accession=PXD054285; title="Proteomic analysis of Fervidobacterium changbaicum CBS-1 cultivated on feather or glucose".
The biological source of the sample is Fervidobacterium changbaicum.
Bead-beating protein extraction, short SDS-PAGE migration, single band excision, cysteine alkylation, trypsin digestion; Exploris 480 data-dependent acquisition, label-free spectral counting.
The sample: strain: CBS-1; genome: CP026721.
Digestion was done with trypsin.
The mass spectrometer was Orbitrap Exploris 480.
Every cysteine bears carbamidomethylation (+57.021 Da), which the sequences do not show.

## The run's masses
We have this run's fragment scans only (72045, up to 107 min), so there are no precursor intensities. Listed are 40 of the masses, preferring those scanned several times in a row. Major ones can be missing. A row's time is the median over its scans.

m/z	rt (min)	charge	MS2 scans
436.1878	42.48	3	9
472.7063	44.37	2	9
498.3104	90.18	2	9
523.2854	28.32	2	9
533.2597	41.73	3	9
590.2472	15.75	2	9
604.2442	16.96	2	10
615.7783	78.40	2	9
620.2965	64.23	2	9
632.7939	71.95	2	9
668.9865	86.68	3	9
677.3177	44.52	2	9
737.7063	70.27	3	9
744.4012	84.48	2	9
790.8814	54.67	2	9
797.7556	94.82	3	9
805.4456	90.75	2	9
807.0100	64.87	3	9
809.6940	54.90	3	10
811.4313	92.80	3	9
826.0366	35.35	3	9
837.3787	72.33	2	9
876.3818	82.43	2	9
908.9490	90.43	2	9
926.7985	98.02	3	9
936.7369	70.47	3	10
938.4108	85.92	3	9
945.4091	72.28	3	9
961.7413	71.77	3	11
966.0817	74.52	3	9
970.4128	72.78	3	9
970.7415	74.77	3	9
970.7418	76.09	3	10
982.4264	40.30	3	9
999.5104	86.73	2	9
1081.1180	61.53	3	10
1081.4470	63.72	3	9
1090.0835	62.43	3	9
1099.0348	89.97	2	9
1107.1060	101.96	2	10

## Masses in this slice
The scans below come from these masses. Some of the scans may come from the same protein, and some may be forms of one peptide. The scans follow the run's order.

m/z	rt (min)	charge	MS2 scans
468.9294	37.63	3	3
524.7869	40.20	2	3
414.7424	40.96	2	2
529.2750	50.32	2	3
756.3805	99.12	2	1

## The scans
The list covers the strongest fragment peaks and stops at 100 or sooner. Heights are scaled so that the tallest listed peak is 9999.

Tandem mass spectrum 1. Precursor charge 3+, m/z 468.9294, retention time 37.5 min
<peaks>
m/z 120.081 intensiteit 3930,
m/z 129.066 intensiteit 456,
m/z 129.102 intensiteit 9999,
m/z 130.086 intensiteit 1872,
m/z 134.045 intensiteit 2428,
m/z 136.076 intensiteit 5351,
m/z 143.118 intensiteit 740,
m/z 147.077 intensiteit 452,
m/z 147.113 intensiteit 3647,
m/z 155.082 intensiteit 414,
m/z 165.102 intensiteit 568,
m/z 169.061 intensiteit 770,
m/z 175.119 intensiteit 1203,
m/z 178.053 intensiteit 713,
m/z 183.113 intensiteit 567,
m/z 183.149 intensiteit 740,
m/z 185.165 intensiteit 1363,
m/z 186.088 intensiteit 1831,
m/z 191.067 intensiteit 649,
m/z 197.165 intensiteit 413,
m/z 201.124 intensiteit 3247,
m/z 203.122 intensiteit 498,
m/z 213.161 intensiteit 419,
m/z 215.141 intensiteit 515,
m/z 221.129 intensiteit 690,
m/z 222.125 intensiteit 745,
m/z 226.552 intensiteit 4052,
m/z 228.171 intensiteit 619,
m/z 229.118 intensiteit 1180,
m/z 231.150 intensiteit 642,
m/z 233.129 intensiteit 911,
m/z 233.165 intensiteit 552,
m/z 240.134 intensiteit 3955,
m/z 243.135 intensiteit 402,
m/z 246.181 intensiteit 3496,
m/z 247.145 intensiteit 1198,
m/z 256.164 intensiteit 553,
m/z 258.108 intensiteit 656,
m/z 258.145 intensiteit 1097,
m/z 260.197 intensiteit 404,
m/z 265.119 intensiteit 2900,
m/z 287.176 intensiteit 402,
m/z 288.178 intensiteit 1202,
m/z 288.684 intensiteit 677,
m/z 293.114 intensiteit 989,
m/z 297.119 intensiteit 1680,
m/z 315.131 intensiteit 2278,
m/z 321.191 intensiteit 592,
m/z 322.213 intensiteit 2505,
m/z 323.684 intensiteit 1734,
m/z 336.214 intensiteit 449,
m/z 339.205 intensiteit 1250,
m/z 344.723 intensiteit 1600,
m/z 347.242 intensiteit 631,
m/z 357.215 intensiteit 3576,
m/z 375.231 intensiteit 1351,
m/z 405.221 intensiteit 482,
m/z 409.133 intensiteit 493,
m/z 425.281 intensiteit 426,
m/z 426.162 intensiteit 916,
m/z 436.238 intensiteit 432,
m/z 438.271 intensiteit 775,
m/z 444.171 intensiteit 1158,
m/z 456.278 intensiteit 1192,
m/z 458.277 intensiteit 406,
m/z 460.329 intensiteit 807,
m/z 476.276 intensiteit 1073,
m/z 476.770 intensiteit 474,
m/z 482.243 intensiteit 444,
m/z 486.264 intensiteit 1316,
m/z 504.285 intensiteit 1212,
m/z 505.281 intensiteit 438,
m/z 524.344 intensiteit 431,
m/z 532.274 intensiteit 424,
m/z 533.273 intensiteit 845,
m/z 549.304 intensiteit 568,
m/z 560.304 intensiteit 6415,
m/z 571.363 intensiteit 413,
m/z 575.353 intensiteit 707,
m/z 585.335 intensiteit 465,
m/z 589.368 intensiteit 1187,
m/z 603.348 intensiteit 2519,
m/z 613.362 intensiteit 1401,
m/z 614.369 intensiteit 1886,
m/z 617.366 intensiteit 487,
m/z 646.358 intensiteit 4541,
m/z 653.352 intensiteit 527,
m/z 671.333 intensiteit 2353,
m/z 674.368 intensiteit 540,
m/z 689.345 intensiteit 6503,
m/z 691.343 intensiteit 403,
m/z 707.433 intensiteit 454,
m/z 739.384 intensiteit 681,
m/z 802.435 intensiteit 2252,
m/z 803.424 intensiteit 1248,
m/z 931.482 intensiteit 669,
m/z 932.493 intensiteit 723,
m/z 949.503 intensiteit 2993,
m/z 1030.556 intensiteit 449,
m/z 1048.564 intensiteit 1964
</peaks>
Candidate: VEKVFIEGQEVK
Conf.: 0.99
Fragment assignments: 120.081: immonium F; 129.102: y1-H2O; 130.086: y1-NH3; 147.113: y1; 201.124: a2; 228.171: y2-H2O; 229.118: b2; 246.181: y2; 297.119: internal-EGQ-H2O; 315.131: internal-EGQ; 339.205: b3-H2O; 357.215: b3; 438.271: b4-H2O; 444.171: internal-EGQE; 456.278: b4; 486.264: y4-NH3; 504.285: internal-EKVF; 560.304: y5; 575.353: a5; 585.335: b5-H2O; 603.348: b5; 653.352: y11 2+; 671.333: y6-H2O; 689.345: y6; 802.435: y7; 931.482: y8-H2O; 932.493: y8-H2O isotope; 949.503: y8; 1030.556: b9; 1048.564: y9

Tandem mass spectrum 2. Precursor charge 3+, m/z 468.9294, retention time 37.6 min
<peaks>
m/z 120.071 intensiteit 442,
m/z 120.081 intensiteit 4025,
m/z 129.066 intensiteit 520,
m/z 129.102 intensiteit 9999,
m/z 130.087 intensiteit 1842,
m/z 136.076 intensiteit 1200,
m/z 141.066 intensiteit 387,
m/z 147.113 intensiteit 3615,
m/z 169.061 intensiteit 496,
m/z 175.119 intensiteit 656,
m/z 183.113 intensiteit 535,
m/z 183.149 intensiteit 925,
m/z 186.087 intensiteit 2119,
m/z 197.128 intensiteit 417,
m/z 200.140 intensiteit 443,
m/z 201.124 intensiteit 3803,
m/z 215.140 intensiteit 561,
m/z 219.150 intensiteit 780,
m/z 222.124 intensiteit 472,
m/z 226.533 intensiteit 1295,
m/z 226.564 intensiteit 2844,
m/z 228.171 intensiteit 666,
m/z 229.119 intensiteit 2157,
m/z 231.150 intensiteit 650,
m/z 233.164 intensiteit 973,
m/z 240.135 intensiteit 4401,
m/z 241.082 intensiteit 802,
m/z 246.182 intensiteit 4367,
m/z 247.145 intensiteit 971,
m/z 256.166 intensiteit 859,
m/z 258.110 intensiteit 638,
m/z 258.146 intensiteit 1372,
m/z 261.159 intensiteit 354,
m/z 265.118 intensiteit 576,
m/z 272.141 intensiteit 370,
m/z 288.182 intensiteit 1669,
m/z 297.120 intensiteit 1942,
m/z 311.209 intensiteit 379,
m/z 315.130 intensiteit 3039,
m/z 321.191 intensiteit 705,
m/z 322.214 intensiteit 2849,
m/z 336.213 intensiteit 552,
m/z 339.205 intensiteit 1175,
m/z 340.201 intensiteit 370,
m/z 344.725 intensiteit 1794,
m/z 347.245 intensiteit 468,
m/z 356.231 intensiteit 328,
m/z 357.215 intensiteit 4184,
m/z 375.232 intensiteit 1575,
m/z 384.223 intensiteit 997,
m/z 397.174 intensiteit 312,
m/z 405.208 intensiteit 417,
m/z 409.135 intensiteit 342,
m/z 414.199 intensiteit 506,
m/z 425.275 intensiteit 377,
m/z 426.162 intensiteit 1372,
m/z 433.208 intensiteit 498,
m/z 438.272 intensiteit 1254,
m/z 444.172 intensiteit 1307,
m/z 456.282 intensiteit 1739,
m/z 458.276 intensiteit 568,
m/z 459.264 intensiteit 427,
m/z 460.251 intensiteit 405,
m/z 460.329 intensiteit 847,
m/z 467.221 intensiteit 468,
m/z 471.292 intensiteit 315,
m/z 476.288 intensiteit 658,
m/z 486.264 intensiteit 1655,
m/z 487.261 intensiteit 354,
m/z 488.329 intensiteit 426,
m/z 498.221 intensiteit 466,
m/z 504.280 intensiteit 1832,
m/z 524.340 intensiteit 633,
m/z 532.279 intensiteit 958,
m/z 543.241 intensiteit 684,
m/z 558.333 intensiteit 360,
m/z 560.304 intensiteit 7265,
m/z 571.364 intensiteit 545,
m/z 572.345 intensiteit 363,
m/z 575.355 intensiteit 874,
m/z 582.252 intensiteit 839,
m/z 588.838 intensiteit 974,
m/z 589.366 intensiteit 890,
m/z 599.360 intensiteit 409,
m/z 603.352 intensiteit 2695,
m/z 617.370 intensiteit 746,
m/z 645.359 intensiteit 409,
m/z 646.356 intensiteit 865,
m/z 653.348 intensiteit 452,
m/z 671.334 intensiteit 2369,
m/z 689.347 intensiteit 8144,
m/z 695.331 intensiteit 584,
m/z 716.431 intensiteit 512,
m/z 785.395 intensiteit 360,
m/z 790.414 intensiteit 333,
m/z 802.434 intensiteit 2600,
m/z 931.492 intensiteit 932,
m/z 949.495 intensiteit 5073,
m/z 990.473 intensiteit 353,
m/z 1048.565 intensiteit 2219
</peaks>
The same precursor as scan 1 and at about the same time. Shared peaks include scan 1's y1, y2, y5, y6, y7, y8, y9 and y11 2+.
Candidate: VEKVFIEGQEVK
Conf.: 0.99
Fragment assignments: 120.081: immonium F; 129.102: y1-H2O; 130.087: y1-NH3; 147.113: y1; 186.087: internal-GQ; 201.124: a2; 219.150: internal-VF-CO; 228.171: y2-H2O; 229.119: b2; 233.164: internal-FI-CO; 240.135: internal-EK-H2O; 246.182: y2; 247.145: internal-VF; 258.110: internal-QE; 258.146: internal-EK; 261.159: internal-FI; 272.141: y5-NH3 2+; 297.120: internal-EGQ-H2O; 315.130: internal-EGQ; 339.205: b3-H2O; 357.215: b3; 414.199: internal-GQEV; 438.272: b4-H2O; 444.172: internal-EGQE; 456.282: b4; 486.264: y4-NH3; 504.280: internal-EKVF; 560.304: y5; 575.355: a5; 588.838: y10 2+; 603.352: b5; 653.348: y11 2+; 671.334: y6-H2O; 689.347: y6; 716.431: b6; 785.395: y7-NH3; 802.434: y7; 931.492: y8-H2O; 949.495: y8; 1048.565: y9

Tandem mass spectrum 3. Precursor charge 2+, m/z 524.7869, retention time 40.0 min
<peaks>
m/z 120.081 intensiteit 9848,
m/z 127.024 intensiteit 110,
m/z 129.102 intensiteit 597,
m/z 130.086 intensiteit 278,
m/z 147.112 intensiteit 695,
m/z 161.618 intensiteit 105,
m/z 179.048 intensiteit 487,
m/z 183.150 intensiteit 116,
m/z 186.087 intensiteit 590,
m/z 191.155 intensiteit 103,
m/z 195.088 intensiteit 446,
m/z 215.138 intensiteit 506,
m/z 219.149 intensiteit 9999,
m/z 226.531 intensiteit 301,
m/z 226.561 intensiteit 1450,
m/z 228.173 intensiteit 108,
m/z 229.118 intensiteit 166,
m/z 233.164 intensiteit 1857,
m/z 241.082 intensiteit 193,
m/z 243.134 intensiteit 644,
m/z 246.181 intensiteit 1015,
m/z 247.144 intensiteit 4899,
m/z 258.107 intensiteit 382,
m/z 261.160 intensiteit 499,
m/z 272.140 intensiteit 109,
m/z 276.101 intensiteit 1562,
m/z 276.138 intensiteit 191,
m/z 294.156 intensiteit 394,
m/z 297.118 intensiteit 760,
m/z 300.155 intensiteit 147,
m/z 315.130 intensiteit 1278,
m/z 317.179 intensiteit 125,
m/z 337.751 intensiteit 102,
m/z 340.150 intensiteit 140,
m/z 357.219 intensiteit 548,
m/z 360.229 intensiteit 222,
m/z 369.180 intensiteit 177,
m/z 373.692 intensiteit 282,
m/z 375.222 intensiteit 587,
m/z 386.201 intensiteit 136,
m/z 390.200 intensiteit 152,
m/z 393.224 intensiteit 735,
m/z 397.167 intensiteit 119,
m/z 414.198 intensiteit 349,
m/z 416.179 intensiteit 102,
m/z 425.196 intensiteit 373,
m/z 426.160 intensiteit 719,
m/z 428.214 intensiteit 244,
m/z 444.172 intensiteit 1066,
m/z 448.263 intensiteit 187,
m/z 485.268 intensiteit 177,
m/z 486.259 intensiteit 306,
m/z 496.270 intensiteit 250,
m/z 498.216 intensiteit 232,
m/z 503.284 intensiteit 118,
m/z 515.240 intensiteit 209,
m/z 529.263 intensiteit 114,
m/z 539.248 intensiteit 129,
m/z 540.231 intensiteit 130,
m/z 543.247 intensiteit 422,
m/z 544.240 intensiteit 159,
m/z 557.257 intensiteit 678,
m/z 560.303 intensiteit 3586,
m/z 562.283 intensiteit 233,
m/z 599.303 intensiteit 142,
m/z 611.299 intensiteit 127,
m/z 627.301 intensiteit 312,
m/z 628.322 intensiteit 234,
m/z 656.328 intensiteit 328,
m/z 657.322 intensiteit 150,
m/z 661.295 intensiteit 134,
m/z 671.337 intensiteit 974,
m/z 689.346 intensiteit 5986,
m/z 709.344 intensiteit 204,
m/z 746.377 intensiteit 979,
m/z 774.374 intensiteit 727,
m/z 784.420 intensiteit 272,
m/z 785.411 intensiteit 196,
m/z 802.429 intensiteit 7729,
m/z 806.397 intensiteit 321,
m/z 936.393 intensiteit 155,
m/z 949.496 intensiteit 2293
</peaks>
Compared with scan 1, the neutral mass is about 356.21 Da lighter. The peaks in common include scan 1's y1, y2, y5, y6, y7 and y8. Moved by the same mass: that scan's b5 to 247.144 (b2 here).
Candidate: VFIEGQEVK
Conf.: 0.99
Fragment assignments: 120.081: immonium F; 129.102: y1-H2O; 130.086: y1-NH3; 147.112: y1; 186.087: internal-GQ; 215.138: internal-IE-CO; 219.149: a2; 228.173: y2-H2O; 229.118: internal-EV; 233.164: internal-FI-CO; 243.134: internal-IE; 246.181: y2; 247.144: b2; 258.107: internal-QE; 261.160: internal-FI; 272.140: y5-NH3 2+; 297.118: internal-EGQ-H2O; 300.155: internal-IEG; 315.130: internal-EGQ; 360.229: b3; 375.222: y3; 390.200: internal-FIE; 414.198: internal-GQEV; 428.214: internal-IEGQ; 444.172: internal-EGQE; 485.268: y4-H2O; 486.259: y4-NH3; 503.284: y4; 560.303: y5; 657.322: b6-NH3; 671.337: y6-H2O; 689.346: y6; 784.420: y7-H2O; 802.429: y7; 949.496: y8

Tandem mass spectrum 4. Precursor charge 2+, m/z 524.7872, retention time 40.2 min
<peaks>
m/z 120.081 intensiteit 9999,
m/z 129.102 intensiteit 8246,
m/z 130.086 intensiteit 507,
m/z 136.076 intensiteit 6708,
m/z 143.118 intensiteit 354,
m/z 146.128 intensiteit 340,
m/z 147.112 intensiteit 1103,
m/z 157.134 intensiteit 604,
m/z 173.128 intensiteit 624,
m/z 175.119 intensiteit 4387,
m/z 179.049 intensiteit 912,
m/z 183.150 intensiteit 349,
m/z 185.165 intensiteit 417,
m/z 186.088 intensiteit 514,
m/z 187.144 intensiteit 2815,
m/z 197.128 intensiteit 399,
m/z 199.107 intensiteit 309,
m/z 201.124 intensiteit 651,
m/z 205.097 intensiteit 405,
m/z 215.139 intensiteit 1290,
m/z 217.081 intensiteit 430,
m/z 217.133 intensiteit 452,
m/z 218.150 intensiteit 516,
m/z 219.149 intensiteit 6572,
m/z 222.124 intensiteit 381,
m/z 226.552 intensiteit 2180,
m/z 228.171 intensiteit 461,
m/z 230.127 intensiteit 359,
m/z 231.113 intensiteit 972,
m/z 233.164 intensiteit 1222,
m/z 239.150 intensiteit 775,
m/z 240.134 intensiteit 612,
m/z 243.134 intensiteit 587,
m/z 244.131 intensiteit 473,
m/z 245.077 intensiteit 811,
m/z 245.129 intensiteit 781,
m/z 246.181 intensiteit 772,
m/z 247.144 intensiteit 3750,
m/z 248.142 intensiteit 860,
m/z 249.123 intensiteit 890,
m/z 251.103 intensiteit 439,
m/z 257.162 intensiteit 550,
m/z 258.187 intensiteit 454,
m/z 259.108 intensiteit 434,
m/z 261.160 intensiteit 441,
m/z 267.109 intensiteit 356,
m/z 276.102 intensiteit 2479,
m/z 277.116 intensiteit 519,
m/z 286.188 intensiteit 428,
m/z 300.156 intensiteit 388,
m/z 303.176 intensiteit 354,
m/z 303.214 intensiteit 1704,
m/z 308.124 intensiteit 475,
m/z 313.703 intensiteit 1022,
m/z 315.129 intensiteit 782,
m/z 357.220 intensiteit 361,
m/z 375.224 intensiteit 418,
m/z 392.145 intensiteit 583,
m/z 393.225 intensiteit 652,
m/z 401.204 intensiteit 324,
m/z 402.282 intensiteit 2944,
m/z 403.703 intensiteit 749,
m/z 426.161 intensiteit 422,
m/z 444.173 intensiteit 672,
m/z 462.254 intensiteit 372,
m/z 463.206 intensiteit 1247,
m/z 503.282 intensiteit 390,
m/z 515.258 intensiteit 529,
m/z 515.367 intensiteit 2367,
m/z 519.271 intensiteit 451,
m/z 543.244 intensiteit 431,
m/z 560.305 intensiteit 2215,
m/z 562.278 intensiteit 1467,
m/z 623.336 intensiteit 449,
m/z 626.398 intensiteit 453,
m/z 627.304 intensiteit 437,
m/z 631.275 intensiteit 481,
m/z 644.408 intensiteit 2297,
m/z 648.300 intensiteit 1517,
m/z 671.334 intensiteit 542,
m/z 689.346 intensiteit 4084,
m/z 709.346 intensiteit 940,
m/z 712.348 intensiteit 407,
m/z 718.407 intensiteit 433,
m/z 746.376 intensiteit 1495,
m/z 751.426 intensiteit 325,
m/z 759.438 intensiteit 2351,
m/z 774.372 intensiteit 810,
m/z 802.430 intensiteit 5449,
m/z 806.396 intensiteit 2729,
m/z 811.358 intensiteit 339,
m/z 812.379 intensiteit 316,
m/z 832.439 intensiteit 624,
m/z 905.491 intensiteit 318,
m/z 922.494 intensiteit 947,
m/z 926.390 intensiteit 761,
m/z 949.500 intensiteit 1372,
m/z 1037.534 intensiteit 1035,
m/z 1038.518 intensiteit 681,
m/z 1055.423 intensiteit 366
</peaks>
The same precursor as scan 3 and at about the same time. Shared peaks include scan 3's y1, y2, y3, y4, y5, y6, y7 and y8.
Candidate: VFIEGQEVK
Conf.: 0.99
Fragment assignments: 120.081: immonium F; 129.102: y1-H2O; 130.086: y1-NH3; 147.112: y1; 219.149: a2; 228.171: y2-H2O; 246.181: y2; 247.144: b2; 300.156: internal-IEG; 315.129: internal-EGQ; 375.224: y3; 444.173: internal-EGQE; 503.282: y4; 560.305: y5; 671.334: y6-H2O; 689.346: y6; 802.430: y7; 949.500: y8
Probable second peptide in the scan: KQFEDYDELVKR, charge 3, m/z 523.94; its peaks: 175.119: y1; 257.162: b2; 303.214: y2; 402.282: y3; 515.367: y4; 644.408: y5; 648.300: b5; 759.438: y6; 811.358: b6; 922.494: y7; 926.390: b7

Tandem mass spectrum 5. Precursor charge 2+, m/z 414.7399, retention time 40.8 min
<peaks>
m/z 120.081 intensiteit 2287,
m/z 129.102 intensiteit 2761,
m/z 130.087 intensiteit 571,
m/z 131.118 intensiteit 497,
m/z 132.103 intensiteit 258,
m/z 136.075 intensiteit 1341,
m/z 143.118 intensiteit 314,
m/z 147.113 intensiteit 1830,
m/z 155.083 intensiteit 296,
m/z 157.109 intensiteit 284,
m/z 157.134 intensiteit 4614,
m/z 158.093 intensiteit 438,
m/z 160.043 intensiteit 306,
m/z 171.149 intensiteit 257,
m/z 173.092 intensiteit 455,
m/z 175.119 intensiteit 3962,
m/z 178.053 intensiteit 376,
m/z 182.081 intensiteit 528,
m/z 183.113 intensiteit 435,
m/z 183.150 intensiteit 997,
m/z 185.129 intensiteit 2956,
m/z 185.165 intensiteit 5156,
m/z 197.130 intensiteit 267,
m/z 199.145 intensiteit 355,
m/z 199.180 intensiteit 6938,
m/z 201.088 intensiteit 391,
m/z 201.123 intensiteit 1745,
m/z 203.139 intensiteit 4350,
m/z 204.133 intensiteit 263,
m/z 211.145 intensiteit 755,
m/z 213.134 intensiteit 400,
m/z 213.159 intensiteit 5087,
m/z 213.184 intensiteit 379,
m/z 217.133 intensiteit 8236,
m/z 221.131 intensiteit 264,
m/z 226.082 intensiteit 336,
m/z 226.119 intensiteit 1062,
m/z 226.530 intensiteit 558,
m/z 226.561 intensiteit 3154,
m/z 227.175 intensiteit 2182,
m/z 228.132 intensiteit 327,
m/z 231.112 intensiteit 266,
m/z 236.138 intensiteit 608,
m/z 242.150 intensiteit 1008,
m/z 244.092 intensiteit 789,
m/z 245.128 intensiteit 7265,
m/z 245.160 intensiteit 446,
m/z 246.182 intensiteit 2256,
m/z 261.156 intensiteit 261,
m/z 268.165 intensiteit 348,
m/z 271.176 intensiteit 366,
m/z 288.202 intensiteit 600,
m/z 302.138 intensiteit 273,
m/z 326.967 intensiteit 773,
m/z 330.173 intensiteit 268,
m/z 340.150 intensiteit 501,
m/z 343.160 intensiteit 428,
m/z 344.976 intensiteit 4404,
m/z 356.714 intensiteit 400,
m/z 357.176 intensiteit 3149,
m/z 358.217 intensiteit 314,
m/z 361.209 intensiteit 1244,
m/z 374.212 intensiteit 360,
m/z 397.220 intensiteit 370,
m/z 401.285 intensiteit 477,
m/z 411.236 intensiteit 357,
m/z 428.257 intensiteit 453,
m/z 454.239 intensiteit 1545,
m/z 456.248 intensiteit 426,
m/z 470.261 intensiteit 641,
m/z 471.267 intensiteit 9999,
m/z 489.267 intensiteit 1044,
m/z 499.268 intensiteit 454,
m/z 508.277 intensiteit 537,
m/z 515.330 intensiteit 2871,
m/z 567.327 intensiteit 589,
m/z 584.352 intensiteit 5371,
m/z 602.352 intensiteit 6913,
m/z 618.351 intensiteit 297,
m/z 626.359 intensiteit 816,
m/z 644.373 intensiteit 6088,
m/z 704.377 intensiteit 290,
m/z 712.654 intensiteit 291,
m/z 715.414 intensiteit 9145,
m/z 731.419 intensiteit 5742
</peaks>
Candidate: PFLPQAR
Conf.: 0.98
Fragment assignments: 120.081: immonium F; 157.109: y1-H2O; 158.093: y1-NH3; 175.119: y1; 217.133: a2; 236.138: y4 2+; 245.128: b2; 374.212: y3; 454.239: y4-NH3; 471.267: y4; 567.327: y5-NH3; 584.352: y5; 731.419: y6

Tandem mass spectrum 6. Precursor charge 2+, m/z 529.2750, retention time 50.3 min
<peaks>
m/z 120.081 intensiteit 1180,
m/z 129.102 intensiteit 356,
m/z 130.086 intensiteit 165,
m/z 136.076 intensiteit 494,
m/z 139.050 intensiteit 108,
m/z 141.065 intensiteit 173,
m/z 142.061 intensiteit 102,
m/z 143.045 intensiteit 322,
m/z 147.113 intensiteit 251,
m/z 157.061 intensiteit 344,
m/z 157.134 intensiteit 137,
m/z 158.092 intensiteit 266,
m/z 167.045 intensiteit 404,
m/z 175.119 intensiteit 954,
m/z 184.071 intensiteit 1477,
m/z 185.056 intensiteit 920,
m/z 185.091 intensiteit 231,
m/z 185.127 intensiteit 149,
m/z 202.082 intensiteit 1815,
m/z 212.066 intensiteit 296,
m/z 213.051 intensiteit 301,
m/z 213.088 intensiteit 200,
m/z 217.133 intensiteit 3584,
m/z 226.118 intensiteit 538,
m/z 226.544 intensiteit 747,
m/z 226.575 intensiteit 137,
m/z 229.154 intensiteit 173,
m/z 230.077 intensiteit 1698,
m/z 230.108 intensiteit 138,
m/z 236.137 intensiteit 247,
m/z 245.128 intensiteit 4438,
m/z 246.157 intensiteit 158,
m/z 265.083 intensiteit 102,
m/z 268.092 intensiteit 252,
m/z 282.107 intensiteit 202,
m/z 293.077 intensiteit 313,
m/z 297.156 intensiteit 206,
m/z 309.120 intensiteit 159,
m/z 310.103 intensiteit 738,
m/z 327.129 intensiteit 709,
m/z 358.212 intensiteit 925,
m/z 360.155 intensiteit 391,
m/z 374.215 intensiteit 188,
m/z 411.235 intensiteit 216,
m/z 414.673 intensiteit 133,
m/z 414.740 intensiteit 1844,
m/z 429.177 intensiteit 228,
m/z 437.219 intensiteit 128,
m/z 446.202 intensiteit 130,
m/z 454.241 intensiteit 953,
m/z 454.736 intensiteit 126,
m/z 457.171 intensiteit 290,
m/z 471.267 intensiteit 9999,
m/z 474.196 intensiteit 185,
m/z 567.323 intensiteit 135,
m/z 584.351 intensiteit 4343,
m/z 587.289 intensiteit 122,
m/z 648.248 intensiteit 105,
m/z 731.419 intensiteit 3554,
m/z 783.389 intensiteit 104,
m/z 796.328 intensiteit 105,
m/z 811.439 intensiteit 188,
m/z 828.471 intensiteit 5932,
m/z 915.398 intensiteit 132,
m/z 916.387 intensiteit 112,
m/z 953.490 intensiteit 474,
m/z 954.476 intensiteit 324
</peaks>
Relative to scan 5, the neutral mass is about 229.07 Da heavier. Recurring here: scan 5's y1, y3, y4, y4 2+, y5 and y6. Moved by the same mass: scan 5's b2 to 474.196 (b4 here).
Candidate: NDPFLPQAR
Conf.: 0.99
Fragment assignments: 120.081: immonium F; 158.092: y1-NH3; 175.119: y1; 185.091: internal-DP-CO; 202.082: a2; 212.066: b2-H2O; 213.051: b2-NH3; 213.088: internal-DP; 217.133: internal-PF-CO; 226.118: internal-PQ; 230.077: b2; 236.137: y4 2+; 245.128: internal-PF; 246.157: y2; 297.156: internal-PQA; 309.120: b3-H2O; 310.103: b3-NH3; 327.129: b3; 358.212: internal-PFL; 360.155: internal-DPF; 374.215: y3; 414.740: y7 2+; 446.202: a4; 454.241: y4-NH3; 457.171: b4-NH3; 471.267: y4; 474.196: b4; 567.323: y5-NH3; 584.351: y5; 731.419: y6; 811.439: y7-NH3; 828.471: y7

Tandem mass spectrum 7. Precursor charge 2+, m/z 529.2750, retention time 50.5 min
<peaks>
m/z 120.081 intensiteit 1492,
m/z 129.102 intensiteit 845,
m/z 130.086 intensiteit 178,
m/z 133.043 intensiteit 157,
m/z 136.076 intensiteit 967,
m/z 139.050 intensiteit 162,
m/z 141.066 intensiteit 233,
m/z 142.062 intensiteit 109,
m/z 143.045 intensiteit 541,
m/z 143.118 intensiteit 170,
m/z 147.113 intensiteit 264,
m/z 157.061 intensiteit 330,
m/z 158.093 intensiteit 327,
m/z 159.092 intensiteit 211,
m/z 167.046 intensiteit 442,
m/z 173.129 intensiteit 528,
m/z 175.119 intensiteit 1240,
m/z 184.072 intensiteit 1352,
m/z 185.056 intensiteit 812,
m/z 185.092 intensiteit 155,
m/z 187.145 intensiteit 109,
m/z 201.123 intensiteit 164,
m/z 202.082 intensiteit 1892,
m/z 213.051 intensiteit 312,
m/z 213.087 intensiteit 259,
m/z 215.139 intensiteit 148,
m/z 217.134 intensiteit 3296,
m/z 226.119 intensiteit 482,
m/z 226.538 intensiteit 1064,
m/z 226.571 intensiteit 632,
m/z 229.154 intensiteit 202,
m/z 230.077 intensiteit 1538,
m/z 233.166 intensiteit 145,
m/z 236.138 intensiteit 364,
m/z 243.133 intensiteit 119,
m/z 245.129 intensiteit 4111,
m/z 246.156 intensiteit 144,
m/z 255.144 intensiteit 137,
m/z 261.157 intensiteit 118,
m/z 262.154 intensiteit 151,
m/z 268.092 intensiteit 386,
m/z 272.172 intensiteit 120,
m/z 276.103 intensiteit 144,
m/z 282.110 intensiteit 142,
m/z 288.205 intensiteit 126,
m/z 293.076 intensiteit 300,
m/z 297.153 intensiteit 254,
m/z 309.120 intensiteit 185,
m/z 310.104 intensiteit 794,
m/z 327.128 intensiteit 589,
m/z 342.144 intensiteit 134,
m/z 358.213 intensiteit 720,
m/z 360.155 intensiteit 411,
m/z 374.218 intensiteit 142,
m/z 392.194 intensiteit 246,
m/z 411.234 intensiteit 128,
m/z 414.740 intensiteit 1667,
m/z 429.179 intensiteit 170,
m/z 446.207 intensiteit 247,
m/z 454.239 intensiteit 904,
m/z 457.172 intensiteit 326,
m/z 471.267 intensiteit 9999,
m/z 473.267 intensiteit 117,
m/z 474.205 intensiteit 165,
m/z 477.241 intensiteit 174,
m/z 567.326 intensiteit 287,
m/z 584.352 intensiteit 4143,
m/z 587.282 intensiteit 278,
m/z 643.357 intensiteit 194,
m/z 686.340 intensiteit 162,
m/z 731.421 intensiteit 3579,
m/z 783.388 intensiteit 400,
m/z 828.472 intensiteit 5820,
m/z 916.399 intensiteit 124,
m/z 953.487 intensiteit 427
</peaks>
Same precursor as scan 6 and at about the same time. Shared peaks include that scan's y2, y3, y4, y4 2+, y5, y6, y7 and y7 2+.
Candidate: NDPFLPQAR
Conf.: 0.99
Fragment assignments: 120.081: immonium F; 158.093: y1-NH3; 175.119: y1; 185.092: internal-DP-CO; 202.082: a2; 213.051: b2-NH3; 213.087: internal-DP; 217.134: internal-PF-CO; 226.119: internal-PQ; 230.077: b2; 236.138: y4 2+; 245.129: internal-PF; 246.156: y2; 297.153: internal-PQA; 309.120: b3-H2O; 310.104: b3-NH3; 327.128: b3; 358.213: internal-PFL; 360.155: internal-DPF; 374.218: y3; 414.740: y7 2+; 454.239: y4-NH3; 457.172: b4-NH3; 471.267: y4; 567.326: y5-NH3; 584.352: y5; 587.282: b5; 731.421: y6; 828.472: y7

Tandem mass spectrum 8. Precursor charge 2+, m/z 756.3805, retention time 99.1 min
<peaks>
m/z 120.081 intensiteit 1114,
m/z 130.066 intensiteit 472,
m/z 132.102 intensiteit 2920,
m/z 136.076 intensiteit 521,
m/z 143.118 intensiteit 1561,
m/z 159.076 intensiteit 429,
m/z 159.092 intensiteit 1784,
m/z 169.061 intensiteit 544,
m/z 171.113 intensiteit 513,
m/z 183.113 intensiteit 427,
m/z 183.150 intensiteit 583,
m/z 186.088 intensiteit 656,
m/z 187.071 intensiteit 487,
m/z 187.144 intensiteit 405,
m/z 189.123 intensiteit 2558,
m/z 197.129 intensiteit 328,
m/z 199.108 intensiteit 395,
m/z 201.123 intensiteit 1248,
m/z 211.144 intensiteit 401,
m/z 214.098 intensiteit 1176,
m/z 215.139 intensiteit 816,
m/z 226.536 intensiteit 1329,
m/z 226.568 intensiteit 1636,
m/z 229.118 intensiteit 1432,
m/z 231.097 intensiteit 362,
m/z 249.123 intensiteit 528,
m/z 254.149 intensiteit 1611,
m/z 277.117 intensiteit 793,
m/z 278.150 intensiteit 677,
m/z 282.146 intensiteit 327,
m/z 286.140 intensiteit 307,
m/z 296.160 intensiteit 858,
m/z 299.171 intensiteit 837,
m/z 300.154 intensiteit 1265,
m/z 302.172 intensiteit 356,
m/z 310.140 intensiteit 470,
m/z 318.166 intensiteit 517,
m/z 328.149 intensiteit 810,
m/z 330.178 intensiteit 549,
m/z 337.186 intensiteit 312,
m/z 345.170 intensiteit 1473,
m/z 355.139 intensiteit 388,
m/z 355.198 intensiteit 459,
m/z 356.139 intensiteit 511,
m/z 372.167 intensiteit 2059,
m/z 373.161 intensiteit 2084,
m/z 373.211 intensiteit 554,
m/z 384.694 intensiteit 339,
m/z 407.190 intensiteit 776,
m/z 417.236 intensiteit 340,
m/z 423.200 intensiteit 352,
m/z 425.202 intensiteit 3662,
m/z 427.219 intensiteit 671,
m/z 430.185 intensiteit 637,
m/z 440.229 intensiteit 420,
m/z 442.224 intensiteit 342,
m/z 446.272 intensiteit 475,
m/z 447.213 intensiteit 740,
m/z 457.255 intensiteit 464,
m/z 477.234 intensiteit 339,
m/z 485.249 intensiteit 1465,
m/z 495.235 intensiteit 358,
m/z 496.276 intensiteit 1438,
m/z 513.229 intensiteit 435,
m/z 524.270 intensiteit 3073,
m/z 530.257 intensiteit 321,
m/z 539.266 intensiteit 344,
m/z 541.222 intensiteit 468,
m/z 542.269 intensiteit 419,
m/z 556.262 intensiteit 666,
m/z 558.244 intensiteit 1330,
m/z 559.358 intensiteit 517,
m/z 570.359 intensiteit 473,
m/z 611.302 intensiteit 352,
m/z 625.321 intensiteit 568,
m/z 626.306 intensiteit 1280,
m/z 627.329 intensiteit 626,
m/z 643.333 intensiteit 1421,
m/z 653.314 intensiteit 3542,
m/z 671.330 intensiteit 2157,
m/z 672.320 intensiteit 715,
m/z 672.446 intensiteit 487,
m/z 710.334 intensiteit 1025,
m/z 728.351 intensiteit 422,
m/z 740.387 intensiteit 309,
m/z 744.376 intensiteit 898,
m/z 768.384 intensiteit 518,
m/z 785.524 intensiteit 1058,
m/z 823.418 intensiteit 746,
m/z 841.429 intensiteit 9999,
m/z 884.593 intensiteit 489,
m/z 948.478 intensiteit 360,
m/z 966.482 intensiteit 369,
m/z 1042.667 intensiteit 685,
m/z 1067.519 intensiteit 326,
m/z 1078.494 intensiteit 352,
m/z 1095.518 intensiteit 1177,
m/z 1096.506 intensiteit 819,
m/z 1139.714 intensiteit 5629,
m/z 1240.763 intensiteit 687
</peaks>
Candidate: WWGQLPPTEVEGL
Conf.: 0.99
Fragment assignments: 132.102: y1; 159.092: immonium W; 171.113: y2-H2O; 189.123: y2; 278.150: internal-PPT-H2O; 286.140: internal-VEG; 296.160: internal-PPT; 299.171: internal-GQL; 300.154: y3-H2O; 310.140: internal-PTE-H2O; 318.166: y3; 328.149: internal-PTE; 345.170: a2; 372.167: internal-WGQ; 373.161: b2; 417.236: y4; 425.202: internal-PPTE; 427.219: internal-PTEV; 430.185: b3; 485.249: internal-WGQL; 524.270: internal-PPTEV; 541.222: b4-NH3; 556.262: internal-PTEVE; 558.244: b4; 643.333: a5; 653.314: b5-H2O; 671.330: b5; 740.387: a6; 744.376: y7; 768.384: b6; 823.418: y8-H2O; 841.429: y8; 948.478: b8-H2O; 966.482: b8; 1078.494: b9-NH3; 1095.518: b9

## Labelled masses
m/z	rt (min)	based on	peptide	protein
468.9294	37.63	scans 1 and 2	VEKVFIEGQEVK	Amidohydrolase (A0ABX5QU55)
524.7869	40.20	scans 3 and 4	VFIEGQEVK	Amidohydrolase (A0ABX5QU55)
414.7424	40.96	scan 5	PFLPQAR	Amidohydrolase (A0ABX5QU55)
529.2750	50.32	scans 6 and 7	NDPFLPQAR	Amidohydrolase (A0ABX5QU55)
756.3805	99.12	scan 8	WWGQLPPTEVEGL	Amidohydrolase (A0ABX5QU55)

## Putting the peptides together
- Scans 1, 2, 3, 4, 5, 6, 7 and 8: 5 peptides of Amidohydrolase (CBS1_09760, A0ABX5QU55). These scans cover residues 362-395 of its 395 residues.